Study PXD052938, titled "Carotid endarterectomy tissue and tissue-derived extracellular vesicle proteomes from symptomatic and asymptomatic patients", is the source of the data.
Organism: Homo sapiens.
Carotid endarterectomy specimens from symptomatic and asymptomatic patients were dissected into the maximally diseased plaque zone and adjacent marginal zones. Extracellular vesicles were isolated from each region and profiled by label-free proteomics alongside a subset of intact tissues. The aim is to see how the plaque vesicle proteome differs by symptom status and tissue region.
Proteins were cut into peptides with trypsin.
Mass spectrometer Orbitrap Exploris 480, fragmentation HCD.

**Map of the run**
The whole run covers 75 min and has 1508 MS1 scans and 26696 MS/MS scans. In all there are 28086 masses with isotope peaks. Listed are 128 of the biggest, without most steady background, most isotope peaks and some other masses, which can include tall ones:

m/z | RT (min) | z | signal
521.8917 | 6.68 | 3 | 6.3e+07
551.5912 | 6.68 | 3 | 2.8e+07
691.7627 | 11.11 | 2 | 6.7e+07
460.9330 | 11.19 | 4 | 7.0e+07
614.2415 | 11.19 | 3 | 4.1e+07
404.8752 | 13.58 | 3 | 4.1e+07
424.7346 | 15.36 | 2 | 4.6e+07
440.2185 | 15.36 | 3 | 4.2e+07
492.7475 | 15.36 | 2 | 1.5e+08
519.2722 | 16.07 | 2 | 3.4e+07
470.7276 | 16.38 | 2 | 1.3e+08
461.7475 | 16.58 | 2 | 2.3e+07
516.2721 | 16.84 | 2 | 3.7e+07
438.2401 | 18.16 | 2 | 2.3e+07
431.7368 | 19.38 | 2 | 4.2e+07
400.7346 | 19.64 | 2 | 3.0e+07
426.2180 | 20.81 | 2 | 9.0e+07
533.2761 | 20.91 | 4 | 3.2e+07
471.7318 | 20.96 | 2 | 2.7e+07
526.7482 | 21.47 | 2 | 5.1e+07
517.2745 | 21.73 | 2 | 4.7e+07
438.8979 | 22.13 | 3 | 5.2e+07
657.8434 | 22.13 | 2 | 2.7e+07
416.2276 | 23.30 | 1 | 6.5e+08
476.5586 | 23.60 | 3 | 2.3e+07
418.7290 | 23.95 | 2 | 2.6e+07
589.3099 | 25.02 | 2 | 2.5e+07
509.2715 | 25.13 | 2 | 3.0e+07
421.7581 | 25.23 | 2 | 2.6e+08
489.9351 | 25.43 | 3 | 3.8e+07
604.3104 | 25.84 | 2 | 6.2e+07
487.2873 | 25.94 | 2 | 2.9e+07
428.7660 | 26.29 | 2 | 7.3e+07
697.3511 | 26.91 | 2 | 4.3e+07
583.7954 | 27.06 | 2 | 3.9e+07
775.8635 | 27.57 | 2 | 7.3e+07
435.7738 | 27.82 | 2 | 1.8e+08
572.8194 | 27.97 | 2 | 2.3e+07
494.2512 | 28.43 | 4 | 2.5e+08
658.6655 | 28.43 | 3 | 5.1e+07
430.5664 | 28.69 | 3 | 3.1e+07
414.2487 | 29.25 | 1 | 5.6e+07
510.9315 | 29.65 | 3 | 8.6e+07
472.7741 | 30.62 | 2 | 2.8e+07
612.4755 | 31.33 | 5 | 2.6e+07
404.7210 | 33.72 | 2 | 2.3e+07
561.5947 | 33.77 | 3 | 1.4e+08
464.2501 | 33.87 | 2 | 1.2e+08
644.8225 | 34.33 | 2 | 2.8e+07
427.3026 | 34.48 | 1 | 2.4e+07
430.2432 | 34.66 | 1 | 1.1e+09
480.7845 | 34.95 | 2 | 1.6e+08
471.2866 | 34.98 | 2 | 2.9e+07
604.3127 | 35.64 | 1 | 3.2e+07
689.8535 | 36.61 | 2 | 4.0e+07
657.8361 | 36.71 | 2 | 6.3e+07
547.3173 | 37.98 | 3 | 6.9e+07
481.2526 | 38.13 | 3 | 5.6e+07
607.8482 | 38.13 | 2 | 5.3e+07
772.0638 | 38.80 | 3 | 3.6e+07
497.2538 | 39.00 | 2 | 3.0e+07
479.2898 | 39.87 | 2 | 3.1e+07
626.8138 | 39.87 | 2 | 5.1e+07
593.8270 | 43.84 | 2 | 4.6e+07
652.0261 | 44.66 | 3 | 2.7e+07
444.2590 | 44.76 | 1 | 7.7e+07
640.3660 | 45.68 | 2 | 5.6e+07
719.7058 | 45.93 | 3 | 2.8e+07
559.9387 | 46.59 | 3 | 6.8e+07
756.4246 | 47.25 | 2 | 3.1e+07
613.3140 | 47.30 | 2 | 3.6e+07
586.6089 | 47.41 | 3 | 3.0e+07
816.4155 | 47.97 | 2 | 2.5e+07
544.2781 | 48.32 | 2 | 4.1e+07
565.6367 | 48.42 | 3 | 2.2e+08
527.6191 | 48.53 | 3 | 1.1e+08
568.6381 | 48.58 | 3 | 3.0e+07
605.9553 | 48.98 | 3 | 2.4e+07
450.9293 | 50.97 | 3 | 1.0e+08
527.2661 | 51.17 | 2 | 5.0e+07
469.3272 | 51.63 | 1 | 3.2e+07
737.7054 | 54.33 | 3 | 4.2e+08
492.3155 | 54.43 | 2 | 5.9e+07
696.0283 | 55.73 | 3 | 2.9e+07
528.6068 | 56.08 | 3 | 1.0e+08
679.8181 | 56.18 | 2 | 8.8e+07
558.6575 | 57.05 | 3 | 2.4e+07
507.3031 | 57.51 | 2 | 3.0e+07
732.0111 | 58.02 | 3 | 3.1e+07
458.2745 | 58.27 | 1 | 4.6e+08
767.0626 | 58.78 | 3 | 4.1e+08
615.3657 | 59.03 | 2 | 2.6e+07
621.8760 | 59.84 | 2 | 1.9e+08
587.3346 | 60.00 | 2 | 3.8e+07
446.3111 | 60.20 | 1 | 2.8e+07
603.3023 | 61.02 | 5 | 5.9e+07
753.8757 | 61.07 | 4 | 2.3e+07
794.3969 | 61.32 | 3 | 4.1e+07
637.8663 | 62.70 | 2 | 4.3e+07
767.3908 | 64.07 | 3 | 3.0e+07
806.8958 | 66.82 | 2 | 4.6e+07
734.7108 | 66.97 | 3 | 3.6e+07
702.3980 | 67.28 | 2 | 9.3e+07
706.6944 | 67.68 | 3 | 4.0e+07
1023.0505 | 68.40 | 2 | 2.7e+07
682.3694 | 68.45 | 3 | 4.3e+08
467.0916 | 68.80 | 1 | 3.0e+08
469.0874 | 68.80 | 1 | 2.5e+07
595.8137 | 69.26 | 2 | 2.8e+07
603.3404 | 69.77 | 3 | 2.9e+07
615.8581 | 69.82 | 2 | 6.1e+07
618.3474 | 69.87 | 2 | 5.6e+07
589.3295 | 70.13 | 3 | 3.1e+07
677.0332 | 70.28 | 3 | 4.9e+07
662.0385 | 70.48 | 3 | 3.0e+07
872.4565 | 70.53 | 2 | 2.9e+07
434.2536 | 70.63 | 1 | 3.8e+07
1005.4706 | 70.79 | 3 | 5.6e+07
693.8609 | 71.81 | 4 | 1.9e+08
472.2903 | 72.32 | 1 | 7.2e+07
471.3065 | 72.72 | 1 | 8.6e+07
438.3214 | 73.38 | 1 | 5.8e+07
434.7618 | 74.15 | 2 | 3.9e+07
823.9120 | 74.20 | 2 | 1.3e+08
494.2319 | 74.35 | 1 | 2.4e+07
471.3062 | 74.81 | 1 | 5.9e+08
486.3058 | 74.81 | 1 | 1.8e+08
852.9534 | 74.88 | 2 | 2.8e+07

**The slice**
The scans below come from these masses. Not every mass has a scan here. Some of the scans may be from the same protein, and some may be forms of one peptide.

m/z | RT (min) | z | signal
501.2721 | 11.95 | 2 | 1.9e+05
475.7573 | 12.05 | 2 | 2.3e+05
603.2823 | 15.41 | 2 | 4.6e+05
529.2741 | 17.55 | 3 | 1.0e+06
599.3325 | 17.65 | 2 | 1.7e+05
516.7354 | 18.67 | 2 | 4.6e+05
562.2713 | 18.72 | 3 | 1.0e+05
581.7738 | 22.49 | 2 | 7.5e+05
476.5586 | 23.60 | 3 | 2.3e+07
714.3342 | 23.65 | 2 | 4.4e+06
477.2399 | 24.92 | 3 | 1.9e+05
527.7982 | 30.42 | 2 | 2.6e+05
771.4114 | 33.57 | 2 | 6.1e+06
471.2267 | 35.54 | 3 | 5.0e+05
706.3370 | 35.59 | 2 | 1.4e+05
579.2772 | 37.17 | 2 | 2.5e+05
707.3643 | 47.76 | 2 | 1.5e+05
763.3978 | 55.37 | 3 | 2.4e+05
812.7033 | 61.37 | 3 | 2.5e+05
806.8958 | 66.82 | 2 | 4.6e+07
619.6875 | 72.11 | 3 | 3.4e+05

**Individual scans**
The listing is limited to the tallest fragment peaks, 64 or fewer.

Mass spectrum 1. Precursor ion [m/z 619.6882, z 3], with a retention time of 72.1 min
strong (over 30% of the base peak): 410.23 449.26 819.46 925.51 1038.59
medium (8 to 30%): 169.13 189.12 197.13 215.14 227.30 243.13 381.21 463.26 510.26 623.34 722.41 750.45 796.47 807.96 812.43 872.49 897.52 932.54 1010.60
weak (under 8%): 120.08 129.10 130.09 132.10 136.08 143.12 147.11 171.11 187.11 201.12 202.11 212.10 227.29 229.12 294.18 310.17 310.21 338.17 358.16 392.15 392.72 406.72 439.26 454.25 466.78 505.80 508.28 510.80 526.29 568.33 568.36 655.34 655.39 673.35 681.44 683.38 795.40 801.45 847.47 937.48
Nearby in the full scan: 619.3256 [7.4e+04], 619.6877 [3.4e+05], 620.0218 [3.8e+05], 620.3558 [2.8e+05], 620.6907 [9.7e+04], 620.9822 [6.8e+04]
Best match: LEDLRQGLLPVLESFK
Confidence in the match: near certain
Alternatives: none
Source protein: Apolipoprotein A-I (APOA1, P02647)
Matched peaks: 120.08 is imm(F); 129.10 is y1-H2O; 130.09 is y1-NH3; 143.12 is int GL-CO; 147.11 is y1; 169.13 is int PV-CO; 171.11 is int GL; 197.13 is int PV; 201.12 is int DL-CO; 215.14 is a2; 229.12 is int DL; 243.13 is b2; 294.18 is y2; 310.21 is int LPV; 358.16 is b3; 381.21 is y3; 406.72 is b7²⁺; 410.23 is y7²⁺; 439.26 is int PVLE; 454.25 is b8-H2O²⁺; 463.26 is b8²⁺; 466.78 is y8²⁺; 510.26 is y4; 510.80 is b9-H2O²⁺; 526.29 is int PVLES; 568.33 is b10²⁺; 623.34 is y5; 673.35 is int PVLESF; 722.41 is y6; 750.45 is y13²⁺; 795.40 is b7-NH3; 801.45 is y7-H2O; 807.96 is y14²⁺; 812.43 is b7; 819.46 is y7; 847.47 is b15-NH3²⁺; 872.49 is y15²⁺; 897.52 is a8; 925.51 is b8; 932.54 is y8; 1010.60 is a9; 1038.59 is b9

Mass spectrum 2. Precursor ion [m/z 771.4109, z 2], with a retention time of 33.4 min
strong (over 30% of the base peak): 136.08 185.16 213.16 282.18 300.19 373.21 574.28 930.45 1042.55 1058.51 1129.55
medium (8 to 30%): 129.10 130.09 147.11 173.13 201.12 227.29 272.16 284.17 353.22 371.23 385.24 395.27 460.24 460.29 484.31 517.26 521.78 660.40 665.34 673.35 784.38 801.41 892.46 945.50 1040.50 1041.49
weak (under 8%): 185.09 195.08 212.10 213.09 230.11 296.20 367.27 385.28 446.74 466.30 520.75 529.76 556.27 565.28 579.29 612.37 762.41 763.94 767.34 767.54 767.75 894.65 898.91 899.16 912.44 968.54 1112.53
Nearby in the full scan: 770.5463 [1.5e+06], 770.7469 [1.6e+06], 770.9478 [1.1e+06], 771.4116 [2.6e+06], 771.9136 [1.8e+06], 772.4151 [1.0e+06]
Best match: VLSLAQEQVGGSPEK
Confidence in the match: near certain
Alternatives: none
Source protein: Complement C4-B (C4B, P0C0L5) (or a close relative)
Matched peaks: 129.10 is y1-H2O; 130.09 is y1-NH3; 147.11 is y1; 173.13 is int LS-CO; 185.09 is int SP; 185.16 is a2; 201.12 is int LS; 213.16 is b2; 272.16 is int SLA; 282.18 is b3-H2O; 300.19 is b3; 373.21 is y3; 385.24 is int LSLA; 395.27 is b4-H2O; 460.24 is y4; 466.30 is b5-H2O; 484.31 is b5; 517.26 is y5; 520.75 is y10-H2O²⁺; 529.76 is y10²⁺; 556.27 is y6-H2O; 565.28 is y11²⁺; 574.28 is y6; 612.37 is b6; 665.34 is y13²⁺; 673.35 is y7; 762.41 is precursor-H2O²⁺; 784.38 is y8-NH3; 801.41 is y8; 912.44 is y9-H2O; 930.45 is y9; 968.54 is b9; 1040.50 is y10-H2O; 1041.49 is y10-NH3; 1058.51 is y10; 1112.53 is y11-NH3; 1129.55 is y11

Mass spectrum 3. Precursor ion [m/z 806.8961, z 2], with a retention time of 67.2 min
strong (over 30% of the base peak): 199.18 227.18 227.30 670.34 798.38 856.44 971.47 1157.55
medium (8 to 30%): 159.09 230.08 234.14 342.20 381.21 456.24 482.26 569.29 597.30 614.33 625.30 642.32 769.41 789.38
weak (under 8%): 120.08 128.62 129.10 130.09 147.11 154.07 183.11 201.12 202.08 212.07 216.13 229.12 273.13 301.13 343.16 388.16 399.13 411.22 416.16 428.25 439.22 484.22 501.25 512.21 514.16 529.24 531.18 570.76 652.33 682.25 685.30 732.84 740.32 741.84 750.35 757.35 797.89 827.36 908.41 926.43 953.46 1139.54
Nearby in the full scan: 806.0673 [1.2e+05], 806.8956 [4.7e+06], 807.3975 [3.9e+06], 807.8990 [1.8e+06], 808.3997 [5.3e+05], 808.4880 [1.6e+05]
Best match: LLDNWDSVTSTFSK
Confidence in the match: near certain
Alternatives: none
Source protein: Apolipoprotein A-I (APOA1, P02647)
Matched peaks: 120.08 is imm(F); 129.10 is y1-H2O; 130.09 is y1-NH3; 147.11 is y1; 159.09 is imm(W); 183.11 is int VT-H2O; 199.18 is a2; 201.12 is int VT; 202.08 is int DN-CO; 216.13 is y2-H2O; 227.18 is b2; 229.12 is int LD; 230.08 is int DN; 234.14 is y2; 273.13 is int NW-CO; 301.13 is int NW; 342.20 is b3; 343.16 is int LDN; 381.21 is y3; 416.16 is int DNW; 428.25 is a4; 439.22 is b4-NH3; 456.24 is b4; 482.26 is y4; 529.24 is int LDNW; 531.18 is int DNWD; 569.29 is y5; 570.76 is y10-NH3²⁺; 614.33 is a5; 625.30 is b5-NH3; 642.32 is b5; 652.33 is y6-H2O; 670.34 is y6; 685.30 is y12-NH3²⁺; 740.32 is b6-NH3; 741.84 is y13-NH3²⁺; 750.35 is y13²⁺; 757.35 is b6; 769.41 is y7; 797.89 is precursor-H2O²⁺; 798.38 is precursor-NH3²⁺; 827.36 is b7-NH3; 856.44 is y8; 926.43 is b8-NH3; 953.46 is y9-H2O; 971.47 is y9; 1139.54 is y10-H2O; 1157.55 is y10

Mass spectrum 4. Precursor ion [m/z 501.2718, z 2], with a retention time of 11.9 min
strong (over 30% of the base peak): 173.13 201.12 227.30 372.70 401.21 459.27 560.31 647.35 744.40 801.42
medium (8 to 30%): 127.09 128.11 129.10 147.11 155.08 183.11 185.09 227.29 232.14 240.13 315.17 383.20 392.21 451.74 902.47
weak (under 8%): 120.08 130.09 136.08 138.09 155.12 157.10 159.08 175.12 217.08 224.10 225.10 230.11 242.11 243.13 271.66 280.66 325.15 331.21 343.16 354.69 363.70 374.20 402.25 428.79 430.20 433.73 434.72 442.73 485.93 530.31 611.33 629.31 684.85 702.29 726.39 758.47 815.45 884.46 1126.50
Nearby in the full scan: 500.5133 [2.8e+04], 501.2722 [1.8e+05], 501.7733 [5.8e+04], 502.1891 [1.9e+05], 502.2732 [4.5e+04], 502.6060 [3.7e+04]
Best match: VTGPREGGTK
Confidence in the match: near certain
Alternatives: none
Source protein: Plexin-A4 (PLXNA4, Q9HCM2)
Matched peaks: 127.09 is int GP-CO; 129.10 is y1-H2O; 130.09 is y1-NH3; 147.11 is y1; 155.08 is int GP; 159.08 is int TG; 173.13 is a2; 183.11 is b2-H2O; 201.12 is b2; 240.13 is b3-H2O; 315.17 is y6-H2O²⁺; 363.70 is y7-H2O²⁺; 372.70 is y7²⁺; 383.20 is int PRE; 392.21 is y8-H2O²⁺; 401.21 is y8²⁺; 442.73 is y9-H2O²⁺; 451.74 is y9²⁺; 647.35 is y6; 726.39 is y7-H2O; 744.40 is y7; 801.42 is y8; 884.46 is y9-H2O; 902.47 is y9

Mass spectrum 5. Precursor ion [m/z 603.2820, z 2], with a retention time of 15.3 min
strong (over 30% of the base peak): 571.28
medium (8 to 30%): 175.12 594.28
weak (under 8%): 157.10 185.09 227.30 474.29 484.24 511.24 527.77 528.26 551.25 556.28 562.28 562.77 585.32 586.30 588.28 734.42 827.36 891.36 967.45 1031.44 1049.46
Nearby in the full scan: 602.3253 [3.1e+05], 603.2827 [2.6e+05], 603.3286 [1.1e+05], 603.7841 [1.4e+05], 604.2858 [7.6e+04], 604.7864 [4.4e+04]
Best match: SPLGEEM(+15.99)RDR
Confidence in the match: likely
Alternatives: none
Source protein: Apolipoprotein A-I (APOA1, P02647), if the peptide is right
Matched peaks: 157.10 is a2; 175.12 is y1; 185.09 is b2; 484.24 is b5; 511.24 is y8²⁺; 551.25 is y9-NH3²⁺; 571.28 is precursor-CH4SO²⁺; 594.28 is precursor-H2O²⁺; 891.36 is y7-NH3; 967.45 is b9-CH4SO; 1031.44 is b9

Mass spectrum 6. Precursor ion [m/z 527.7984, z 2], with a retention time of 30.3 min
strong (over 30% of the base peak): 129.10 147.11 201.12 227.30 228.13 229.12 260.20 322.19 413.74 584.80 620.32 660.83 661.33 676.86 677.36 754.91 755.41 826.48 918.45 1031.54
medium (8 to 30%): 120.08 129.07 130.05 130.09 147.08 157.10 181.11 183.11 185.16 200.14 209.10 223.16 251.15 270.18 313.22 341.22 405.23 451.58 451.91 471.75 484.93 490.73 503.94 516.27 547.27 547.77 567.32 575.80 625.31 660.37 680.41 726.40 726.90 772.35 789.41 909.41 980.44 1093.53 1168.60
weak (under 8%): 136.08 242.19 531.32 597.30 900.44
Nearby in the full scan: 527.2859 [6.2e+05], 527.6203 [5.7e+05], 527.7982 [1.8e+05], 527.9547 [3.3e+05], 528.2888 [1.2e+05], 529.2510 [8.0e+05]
Best match: unassigned

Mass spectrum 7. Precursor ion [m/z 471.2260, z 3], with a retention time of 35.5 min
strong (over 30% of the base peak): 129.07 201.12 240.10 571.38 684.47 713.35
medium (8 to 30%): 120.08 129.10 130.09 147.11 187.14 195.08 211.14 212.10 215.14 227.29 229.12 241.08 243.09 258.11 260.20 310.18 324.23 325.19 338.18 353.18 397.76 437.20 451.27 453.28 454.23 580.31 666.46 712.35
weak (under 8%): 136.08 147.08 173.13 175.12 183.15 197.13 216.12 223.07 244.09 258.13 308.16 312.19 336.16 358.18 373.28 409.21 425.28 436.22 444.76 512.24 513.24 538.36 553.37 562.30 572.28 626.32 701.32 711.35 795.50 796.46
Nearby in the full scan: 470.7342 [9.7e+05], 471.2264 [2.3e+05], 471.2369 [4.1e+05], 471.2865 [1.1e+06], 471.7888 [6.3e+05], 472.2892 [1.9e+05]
Best match: KWQEEMELYR
Confidence in the match: very likely
Alternatives: none
Source protein: Apolipoprotein A-I (APOA1, P02647)
Matched peaks: 136.08 is imm(Y); 175.12 is y1; 338.18 is y2; 451.27 is y3; 562.30 is y4-H2O; 572.28 is b4; 580.31 is y4; 701.32 is b5; 711.35 is y5

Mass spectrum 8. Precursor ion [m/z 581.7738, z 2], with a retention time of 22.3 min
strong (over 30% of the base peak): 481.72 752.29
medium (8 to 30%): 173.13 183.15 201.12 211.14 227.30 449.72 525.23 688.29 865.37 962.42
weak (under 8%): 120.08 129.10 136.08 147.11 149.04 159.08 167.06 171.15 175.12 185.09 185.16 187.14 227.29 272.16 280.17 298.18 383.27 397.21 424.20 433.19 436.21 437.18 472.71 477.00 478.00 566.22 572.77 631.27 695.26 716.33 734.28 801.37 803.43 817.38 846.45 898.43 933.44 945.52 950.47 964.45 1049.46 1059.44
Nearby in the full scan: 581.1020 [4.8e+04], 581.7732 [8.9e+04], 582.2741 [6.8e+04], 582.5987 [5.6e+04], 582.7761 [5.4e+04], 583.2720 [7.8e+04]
Best match: LSPLGEEM(+15.99)RD
Confidence in the match: near certain
Alternatives: none
Source protein: Apolipoprotein A-I (APOA1, P02647)
Matched peaks: 173.13 is a2; 183.15 is int PL-CO; 185.09 is int SP; 201.12 is b2; 211.14 is int PL; 280.17 is b3-H2O; 298.18 is b3; 397.21 is int PLGE; 433.19 is y7²⁺; 437.18 is y3; 449.72 is y8-CH4SO²⁺; 472.71 is y8-H2O²⁺; 481.72 is y8²⁺; 525.23 is y9²⁺; 566.22 is y4; 572.77 is precursor-H2O²⁺; 631.27 is y5-CH4SO; 688.29 is y6-CH4SO; 695.26 is y5; 734.28 is y6-H2O; 752.29 is y6; 801.37 is y7-CH4SO; 865.37 is y7; 898.43 is y8-CH4SO; 962.42 is y8; 1049.46 is y9

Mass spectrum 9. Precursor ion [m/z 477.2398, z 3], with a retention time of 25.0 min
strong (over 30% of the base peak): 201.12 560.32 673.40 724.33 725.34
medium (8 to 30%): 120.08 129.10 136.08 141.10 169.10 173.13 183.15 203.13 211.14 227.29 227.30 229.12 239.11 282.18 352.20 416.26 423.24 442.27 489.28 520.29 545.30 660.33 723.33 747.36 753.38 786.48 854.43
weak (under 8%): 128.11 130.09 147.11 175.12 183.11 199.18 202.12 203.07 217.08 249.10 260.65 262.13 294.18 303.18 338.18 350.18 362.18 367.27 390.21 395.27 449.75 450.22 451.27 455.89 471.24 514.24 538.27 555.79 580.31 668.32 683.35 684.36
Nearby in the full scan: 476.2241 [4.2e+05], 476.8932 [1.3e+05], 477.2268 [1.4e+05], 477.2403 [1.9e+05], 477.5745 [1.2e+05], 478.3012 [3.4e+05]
Best match: THLAPYSDELRQ
Confidence in the match: near certain
Alternatives: none
Source protein: Apolipoprotein A-I (APOA1, P02647)
Matched peaks: 136.08 is imm(Y); 239.11 is b2; 260.65 is b5²⁺; 303.18 is y2; 352.20 is b3; 416.26 is y3; 423.24 is b4; 471.24 is precursor-H2O³⁺; 520.29 is b5; 545.30 is y4; 660.33 is y5; 683.35 is b6; 747.36 is y6

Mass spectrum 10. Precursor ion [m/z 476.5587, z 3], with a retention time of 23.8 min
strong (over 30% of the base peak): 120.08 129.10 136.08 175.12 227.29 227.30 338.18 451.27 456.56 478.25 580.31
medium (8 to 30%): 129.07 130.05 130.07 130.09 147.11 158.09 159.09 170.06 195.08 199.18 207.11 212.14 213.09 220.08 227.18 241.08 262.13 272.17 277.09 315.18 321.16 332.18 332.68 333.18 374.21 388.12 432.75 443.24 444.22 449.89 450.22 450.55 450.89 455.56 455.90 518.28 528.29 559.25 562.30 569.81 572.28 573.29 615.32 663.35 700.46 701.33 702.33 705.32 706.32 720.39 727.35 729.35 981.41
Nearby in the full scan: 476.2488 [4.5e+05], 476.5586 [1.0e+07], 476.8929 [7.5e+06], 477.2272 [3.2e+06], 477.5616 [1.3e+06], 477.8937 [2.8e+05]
Compared with scan 7, the neutral mass is about 16.00 Da heavier. Recurring here: scan 7's b4, b5, y1, y2, y3 and y4. Shifted by that mass: scan 7's y5 to 727.35.
Best match: KWQEEM(+15.99)ELYR
Confidence in the match: near certain
Alternatives: none
Source protein: Apolipoprotein A-I (APOA1, P02647)
Matched peaks: 136.08 is imm(Y); 158.09 is b2²⁺; 159.09 is imm(W); 175.12 is y1; 315.18 is b2; 321.16 is y2-NH3; 338.18 is y2; 443.24 is b3; 451.27 is y3; 562.30 is y4-H2O; 572.28 is b4; 580.31 is y4; 663.35 is y5-CH4SO; 701.33 is b5; 727.35 is y5

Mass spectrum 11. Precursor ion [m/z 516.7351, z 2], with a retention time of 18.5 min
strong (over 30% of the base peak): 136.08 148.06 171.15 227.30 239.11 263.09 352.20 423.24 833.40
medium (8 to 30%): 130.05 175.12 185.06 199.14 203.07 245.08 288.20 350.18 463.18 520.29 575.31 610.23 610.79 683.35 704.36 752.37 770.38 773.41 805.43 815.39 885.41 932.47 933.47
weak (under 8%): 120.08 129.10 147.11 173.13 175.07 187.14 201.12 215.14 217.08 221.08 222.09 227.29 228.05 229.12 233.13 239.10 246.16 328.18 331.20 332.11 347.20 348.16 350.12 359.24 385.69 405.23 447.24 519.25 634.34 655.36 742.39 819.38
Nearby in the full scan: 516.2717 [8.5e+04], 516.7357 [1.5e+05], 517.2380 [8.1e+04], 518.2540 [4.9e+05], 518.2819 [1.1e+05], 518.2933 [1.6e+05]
Relative to scan 9, this peptide measures about 397.24 Da lighter. Shared peaks include scan 9's b2, b3, b4, b5 and b6. Moved by the same mass: that scan's y4 to 148.06 (y1 here), y5 to 263.09 (y2 here), y6 to 350.12 (y3 here).
Best match: THLAPYSDE
Confidence in the match: near certain
Alternatives: none
Source protein: Apolipoprotein A-I (APOA1, P02647)
Matched peaks: 130.05 is y1-H2O; 136.08 is imm(Y); 148.06 is y1; 175.07 is int SD-CO; 185.06 is int SD-H2O; 203.07 is int SD; 239.11 is b2; 245.08 is y2-H2O; 263.09 is y2; 332.11 is y3-H2O; 348.16 is int PYS; 350.12 is y3; 352.20 is b3; 385.69 is b7²⁺; 405.23 is b4-H2O; 423.24 is b4; 463.18 is int PYSD; 520.29 is b5; 610.23 is y5; 655.36 is a6; 683.35 is b6; 742.39 is a7; 752.37 is b7-H2O; 770.38 is b7; 885.41 is b8

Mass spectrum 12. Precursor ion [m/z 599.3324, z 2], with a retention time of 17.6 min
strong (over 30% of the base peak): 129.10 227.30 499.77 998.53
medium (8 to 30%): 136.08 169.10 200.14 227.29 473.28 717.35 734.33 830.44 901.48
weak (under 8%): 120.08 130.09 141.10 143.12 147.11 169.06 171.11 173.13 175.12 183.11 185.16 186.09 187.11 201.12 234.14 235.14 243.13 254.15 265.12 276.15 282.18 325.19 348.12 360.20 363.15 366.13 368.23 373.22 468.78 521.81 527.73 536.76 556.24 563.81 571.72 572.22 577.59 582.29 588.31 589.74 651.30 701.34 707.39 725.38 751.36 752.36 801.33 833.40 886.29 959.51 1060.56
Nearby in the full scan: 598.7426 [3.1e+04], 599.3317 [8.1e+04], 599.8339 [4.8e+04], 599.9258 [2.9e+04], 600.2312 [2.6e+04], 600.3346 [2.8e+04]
Best match: AKPALEDLRQG
Confidence in the match: near certain
Alternatives: none
Source protein: Apolipoprotein A-I (APOA1, P02647)
Matched peaks: 141.10 is int PA-CO; 169.10 is int PA; 183.11 is b2-NH3; 186.09 is y2-H2O; 200.14 is b2; 243.13 is int LE; 282.18 is int PAL; 360.20 is y3; 368.23 is b4; 473.28 is y4; 499.77 is y9²⁺; 563.81 is y10²⁺; 588.31 is y5; 717.35 is y6; 725.38 is b7; 830.44 is y7; 901.48 is y8; 998.53 is y9

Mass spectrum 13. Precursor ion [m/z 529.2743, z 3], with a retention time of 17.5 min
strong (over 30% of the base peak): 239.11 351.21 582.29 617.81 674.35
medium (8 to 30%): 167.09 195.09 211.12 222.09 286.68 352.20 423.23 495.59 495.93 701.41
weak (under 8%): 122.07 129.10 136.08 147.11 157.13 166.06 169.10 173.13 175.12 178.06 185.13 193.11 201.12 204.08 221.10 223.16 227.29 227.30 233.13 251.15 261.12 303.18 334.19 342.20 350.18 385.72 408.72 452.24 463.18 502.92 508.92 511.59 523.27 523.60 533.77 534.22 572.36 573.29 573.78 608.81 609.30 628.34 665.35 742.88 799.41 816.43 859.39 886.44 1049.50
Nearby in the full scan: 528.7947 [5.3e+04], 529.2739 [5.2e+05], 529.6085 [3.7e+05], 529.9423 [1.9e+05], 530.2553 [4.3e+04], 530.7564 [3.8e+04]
Against scan 9, the neutral mass is about 156.10 Da heavier. Shared peaks include that scan's b2, b3 and b4. Shifted by that mass: scan 9's y3 to 572.36 (y4 here), y4 to 701.41 (y5 here), y5 to 816.43 (y6 here).
Best match: THLAPYSDELRQR
Confidence in the match: near certain
Alternatives: none
Source protein: Apolipoprotein A-I (APOA1, P02647)
Matched peaks: 136.08 is imm(Y); 157.13 is int LA-CO; 169.10 is int AP; 175.12 is y1; 185.13 is int LA; 211.12 is a2; 221.10 is b2-H2O; 223.16 is int HL-CO; 233.13 is int PY-CO; 239.11 is b2; 251.15 is int HL; 261.12 is int PY; 286.68 is y4²⁺; 303.18 is y2; 334.19 is b3-H2O; 342.20 is y5-H2O²⁺; 351.21 is y5²⁺; 352.20 is b3; 408.72 is y6²⁺; 423.23 is b4; 452.24 is y7²⁺; 463.18 is int PYSD; 495.59 is y12³⁺; 495.93 is y12³⁺ 13C; 523.27 is precursor-H2O³⁺; 533.77 is y8²⁺; 572.36 is y4; 573.29 is y9-H2O²⁺; 573.78 is y9-NH3²⁺; 582.29 is y9²⁺; 608.81 is y10-H2O²⁺; 609.30 is y10-NH3²⁺; 617.81 is y10²⁺; 674.35 is y11²⁺; 701.41 is y5; 742.88 is y12²⁺; 799.41 is y6-NH3; 816.43 is y6; 886.44 is y7-NH3; 1049.50 is y8-NH3

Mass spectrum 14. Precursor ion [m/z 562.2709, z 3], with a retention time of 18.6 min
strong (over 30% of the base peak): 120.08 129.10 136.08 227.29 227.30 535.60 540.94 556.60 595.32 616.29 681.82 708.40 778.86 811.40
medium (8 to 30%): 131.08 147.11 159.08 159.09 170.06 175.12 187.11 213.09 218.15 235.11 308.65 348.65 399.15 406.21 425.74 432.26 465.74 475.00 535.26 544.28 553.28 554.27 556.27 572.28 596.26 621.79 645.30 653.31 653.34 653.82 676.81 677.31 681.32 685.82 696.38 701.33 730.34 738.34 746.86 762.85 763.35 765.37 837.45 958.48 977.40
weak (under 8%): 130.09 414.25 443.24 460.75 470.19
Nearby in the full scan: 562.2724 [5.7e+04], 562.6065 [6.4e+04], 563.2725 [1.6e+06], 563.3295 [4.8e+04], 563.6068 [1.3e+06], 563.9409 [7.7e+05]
Against scan 10, this peptide measures about 257.14 Da heavier. Shared peaks include that scan's b3, b4 and b5. Shifted by that mass: scan 10's y1 to 432.26 (y3 here), y2 to 595.32 (y4 here), y3 to 708.40 (y5 here), y4 to 837.45 (y6 here).
Best match: KWQEEM(+15.99)ELYRQ(+0.98)K
Confidence in the match: near certain
Alternatives: none
Source protein: Apolipoprotein A-I (APOA1, P02647)
Matched peaks: 129.10 is y1-H2O; 130.09 is y1-NH3; 136.08 is imm(Y); 147.11 is y1; 159.09 is imm(W); 414.25 is y3-H2O; 432.26 is y3; 443.24 is b3; 540.94 is precursor-CH4SO³⁺; 554.27 is b4-H2O; 556.27 is precursor-H2O³⁺; 556.60 is precursor-NH3³⁺; 572.28 is b4; 595.32 is y4; 621.79 is y9²⁺; 653.82 is y10-CH4SO²⁺; 676.81 is y10-H2O²⁺; 677.31 is y10-NH3²⁺; 685.82 is y10²⁺; 701.33 is b5; 708.40 is y5; 746.86 is y11-CH4SO²⁺; 778.86 is y11²⁺; 837.45 is y6; 977.40 is b7

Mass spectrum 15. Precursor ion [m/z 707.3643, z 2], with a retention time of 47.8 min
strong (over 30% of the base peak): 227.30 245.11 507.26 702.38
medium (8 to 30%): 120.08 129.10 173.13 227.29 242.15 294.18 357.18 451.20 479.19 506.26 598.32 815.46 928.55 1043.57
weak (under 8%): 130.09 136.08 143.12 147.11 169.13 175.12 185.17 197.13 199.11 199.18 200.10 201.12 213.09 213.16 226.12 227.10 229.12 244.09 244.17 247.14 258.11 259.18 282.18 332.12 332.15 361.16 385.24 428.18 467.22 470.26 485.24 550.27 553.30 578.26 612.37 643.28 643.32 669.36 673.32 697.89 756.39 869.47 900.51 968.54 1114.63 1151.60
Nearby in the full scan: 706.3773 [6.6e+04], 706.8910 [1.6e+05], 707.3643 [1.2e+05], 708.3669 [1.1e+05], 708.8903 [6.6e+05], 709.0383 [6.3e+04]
Compared with scan 2, the neutral mass is about 128.09 Da lighter. Shared peaks include scan 2's b2, b6 and b9. Shifted by that mass: that scan's y3 to 245.11 (y2 here), y4 to 332.15 (y3 here), y8 to 673.32 (y7 here).
Best match: VLSLAQEQVGGSPE
Confidence in the match: near certain
Alternatives: none
Source protein: Complement C4-B (C4B, P0C0L5) (or a close relative)
Matched peaks: 185.17 is a2; 213.16 is b2; 227.10 is y2-H2O; 245.11 is y2; 282.18 is b3-H2O; 332.15 is y3; 357.18 is int EQV; 385.24 is int LSLA; 428.18 is y5-H2O; 485.24 is int QEQV; 612.37 is b6; 673.32 is y7; 869.47 is b8; 968.54 is b9; 1151.60 is b12-H2O

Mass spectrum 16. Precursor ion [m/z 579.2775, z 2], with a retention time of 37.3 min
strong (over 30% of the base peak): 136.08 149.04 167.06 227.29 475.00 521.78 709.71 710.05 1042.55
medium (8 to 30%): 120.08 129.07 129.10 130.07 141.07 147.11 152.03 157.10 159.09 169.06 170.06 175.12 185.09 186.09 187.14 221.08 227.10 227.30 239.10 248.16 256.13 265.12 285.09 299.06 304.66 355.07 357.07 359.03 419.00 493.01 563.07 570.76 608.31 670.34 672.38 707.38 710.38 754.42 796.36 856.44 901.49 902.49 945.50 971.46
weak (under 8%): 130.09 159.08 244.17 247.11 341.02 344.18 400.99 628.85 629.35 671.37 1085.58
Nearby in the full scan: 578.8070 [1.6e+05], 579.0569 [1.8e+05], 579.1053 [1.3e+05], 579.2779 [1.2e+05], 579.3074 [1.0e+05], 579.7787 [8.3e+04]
Relative to scan 3, the neutral mass is about 455.24 Da lighter. Recurring here: scan 3's y1, y6, y8 and y9.
Best match: WDSVTSTFSK
Confidence in the match: very likely
Alternatives: none
Source protein: Apolipoprotein A-I (APOA1, P02647)
Matched peaks: 120.08 is imm(F); 129.10 is y1-H2O; 130.09 is y1-NH3; 147.11 is y1; 159.09 is imm(W); 570.76 is precursor-NH3²⁺; 670.34 is y6; 856.44 is y8; 971.46 is y9

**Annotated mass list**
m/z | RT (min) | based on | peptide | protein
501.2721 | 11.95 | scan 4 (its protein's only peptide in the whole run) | VTGPREGGTK | PLXNA4 (rests on one peptide)
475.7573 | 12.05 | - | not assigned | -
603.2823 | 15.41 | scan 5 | SPLGEEM(+15.99)RDR (uncertain) | APOA1, if the peptide is right
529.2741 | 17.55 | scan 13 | THLAPYSDELRQR | APOA1
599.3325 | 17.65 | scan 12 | AKPALEDLRQG | APOA1
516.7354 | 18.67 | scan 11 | THLAPYSDE | APOA1
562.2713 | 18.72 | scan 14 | KWQEEM(+15.99)ELYRQ(+0.98)K | APOA1
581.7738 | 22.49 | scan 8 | LSPLGEEM(+15.99)RD | APOA1
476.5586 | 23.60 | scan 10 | KWQEEM(+15.99)ELYR | APOA1
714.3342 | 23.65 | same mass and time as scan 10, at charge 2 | KWQEEM(+15.99)ELYR | APOA1
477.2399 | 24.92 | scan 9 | THLAPYSDELRQ | APOA1
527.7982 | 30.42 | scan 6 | not assigned | -
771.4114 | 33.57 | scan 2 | VLSLAQEQVGGSPEK | C4B (or a close relative)
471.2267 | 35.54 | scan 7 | KWQEEMELYR | APOA1
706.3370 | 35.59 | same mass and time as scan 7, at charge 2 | KWQEEMELYR | APOA1
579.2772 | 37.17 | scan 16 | WDSVTSTFSK | APOA1
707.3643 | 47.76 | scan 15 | VLSLAQEQVGGSPE | C4B (or a close relative)
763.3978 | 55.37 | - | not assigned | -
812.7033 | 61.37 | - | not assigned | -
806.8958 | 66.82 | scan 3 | LLDNWDSVTSTFSK | APOA1
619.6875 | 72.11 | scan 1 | LEDLRQGLLPVLESFK | APOA1

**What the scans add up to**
- Scans 1, 3, 7, 8, 9, 10, 11, 12, 13, 14 and 16: 10 peptides of Apolipoprotein A-I (APOA1, P02647). These scans cover residues 70-83, 131-142, 165-174, 185-197 and 231-250 of its 267 residues. Scan 5 may belong here too.
- Scans 2 and 15: 2 peptides of Complement C4-B (C4B, P0C0L5). These scans cover residues 1085-1099 of its 1744 residues. Each could also come from a close relative.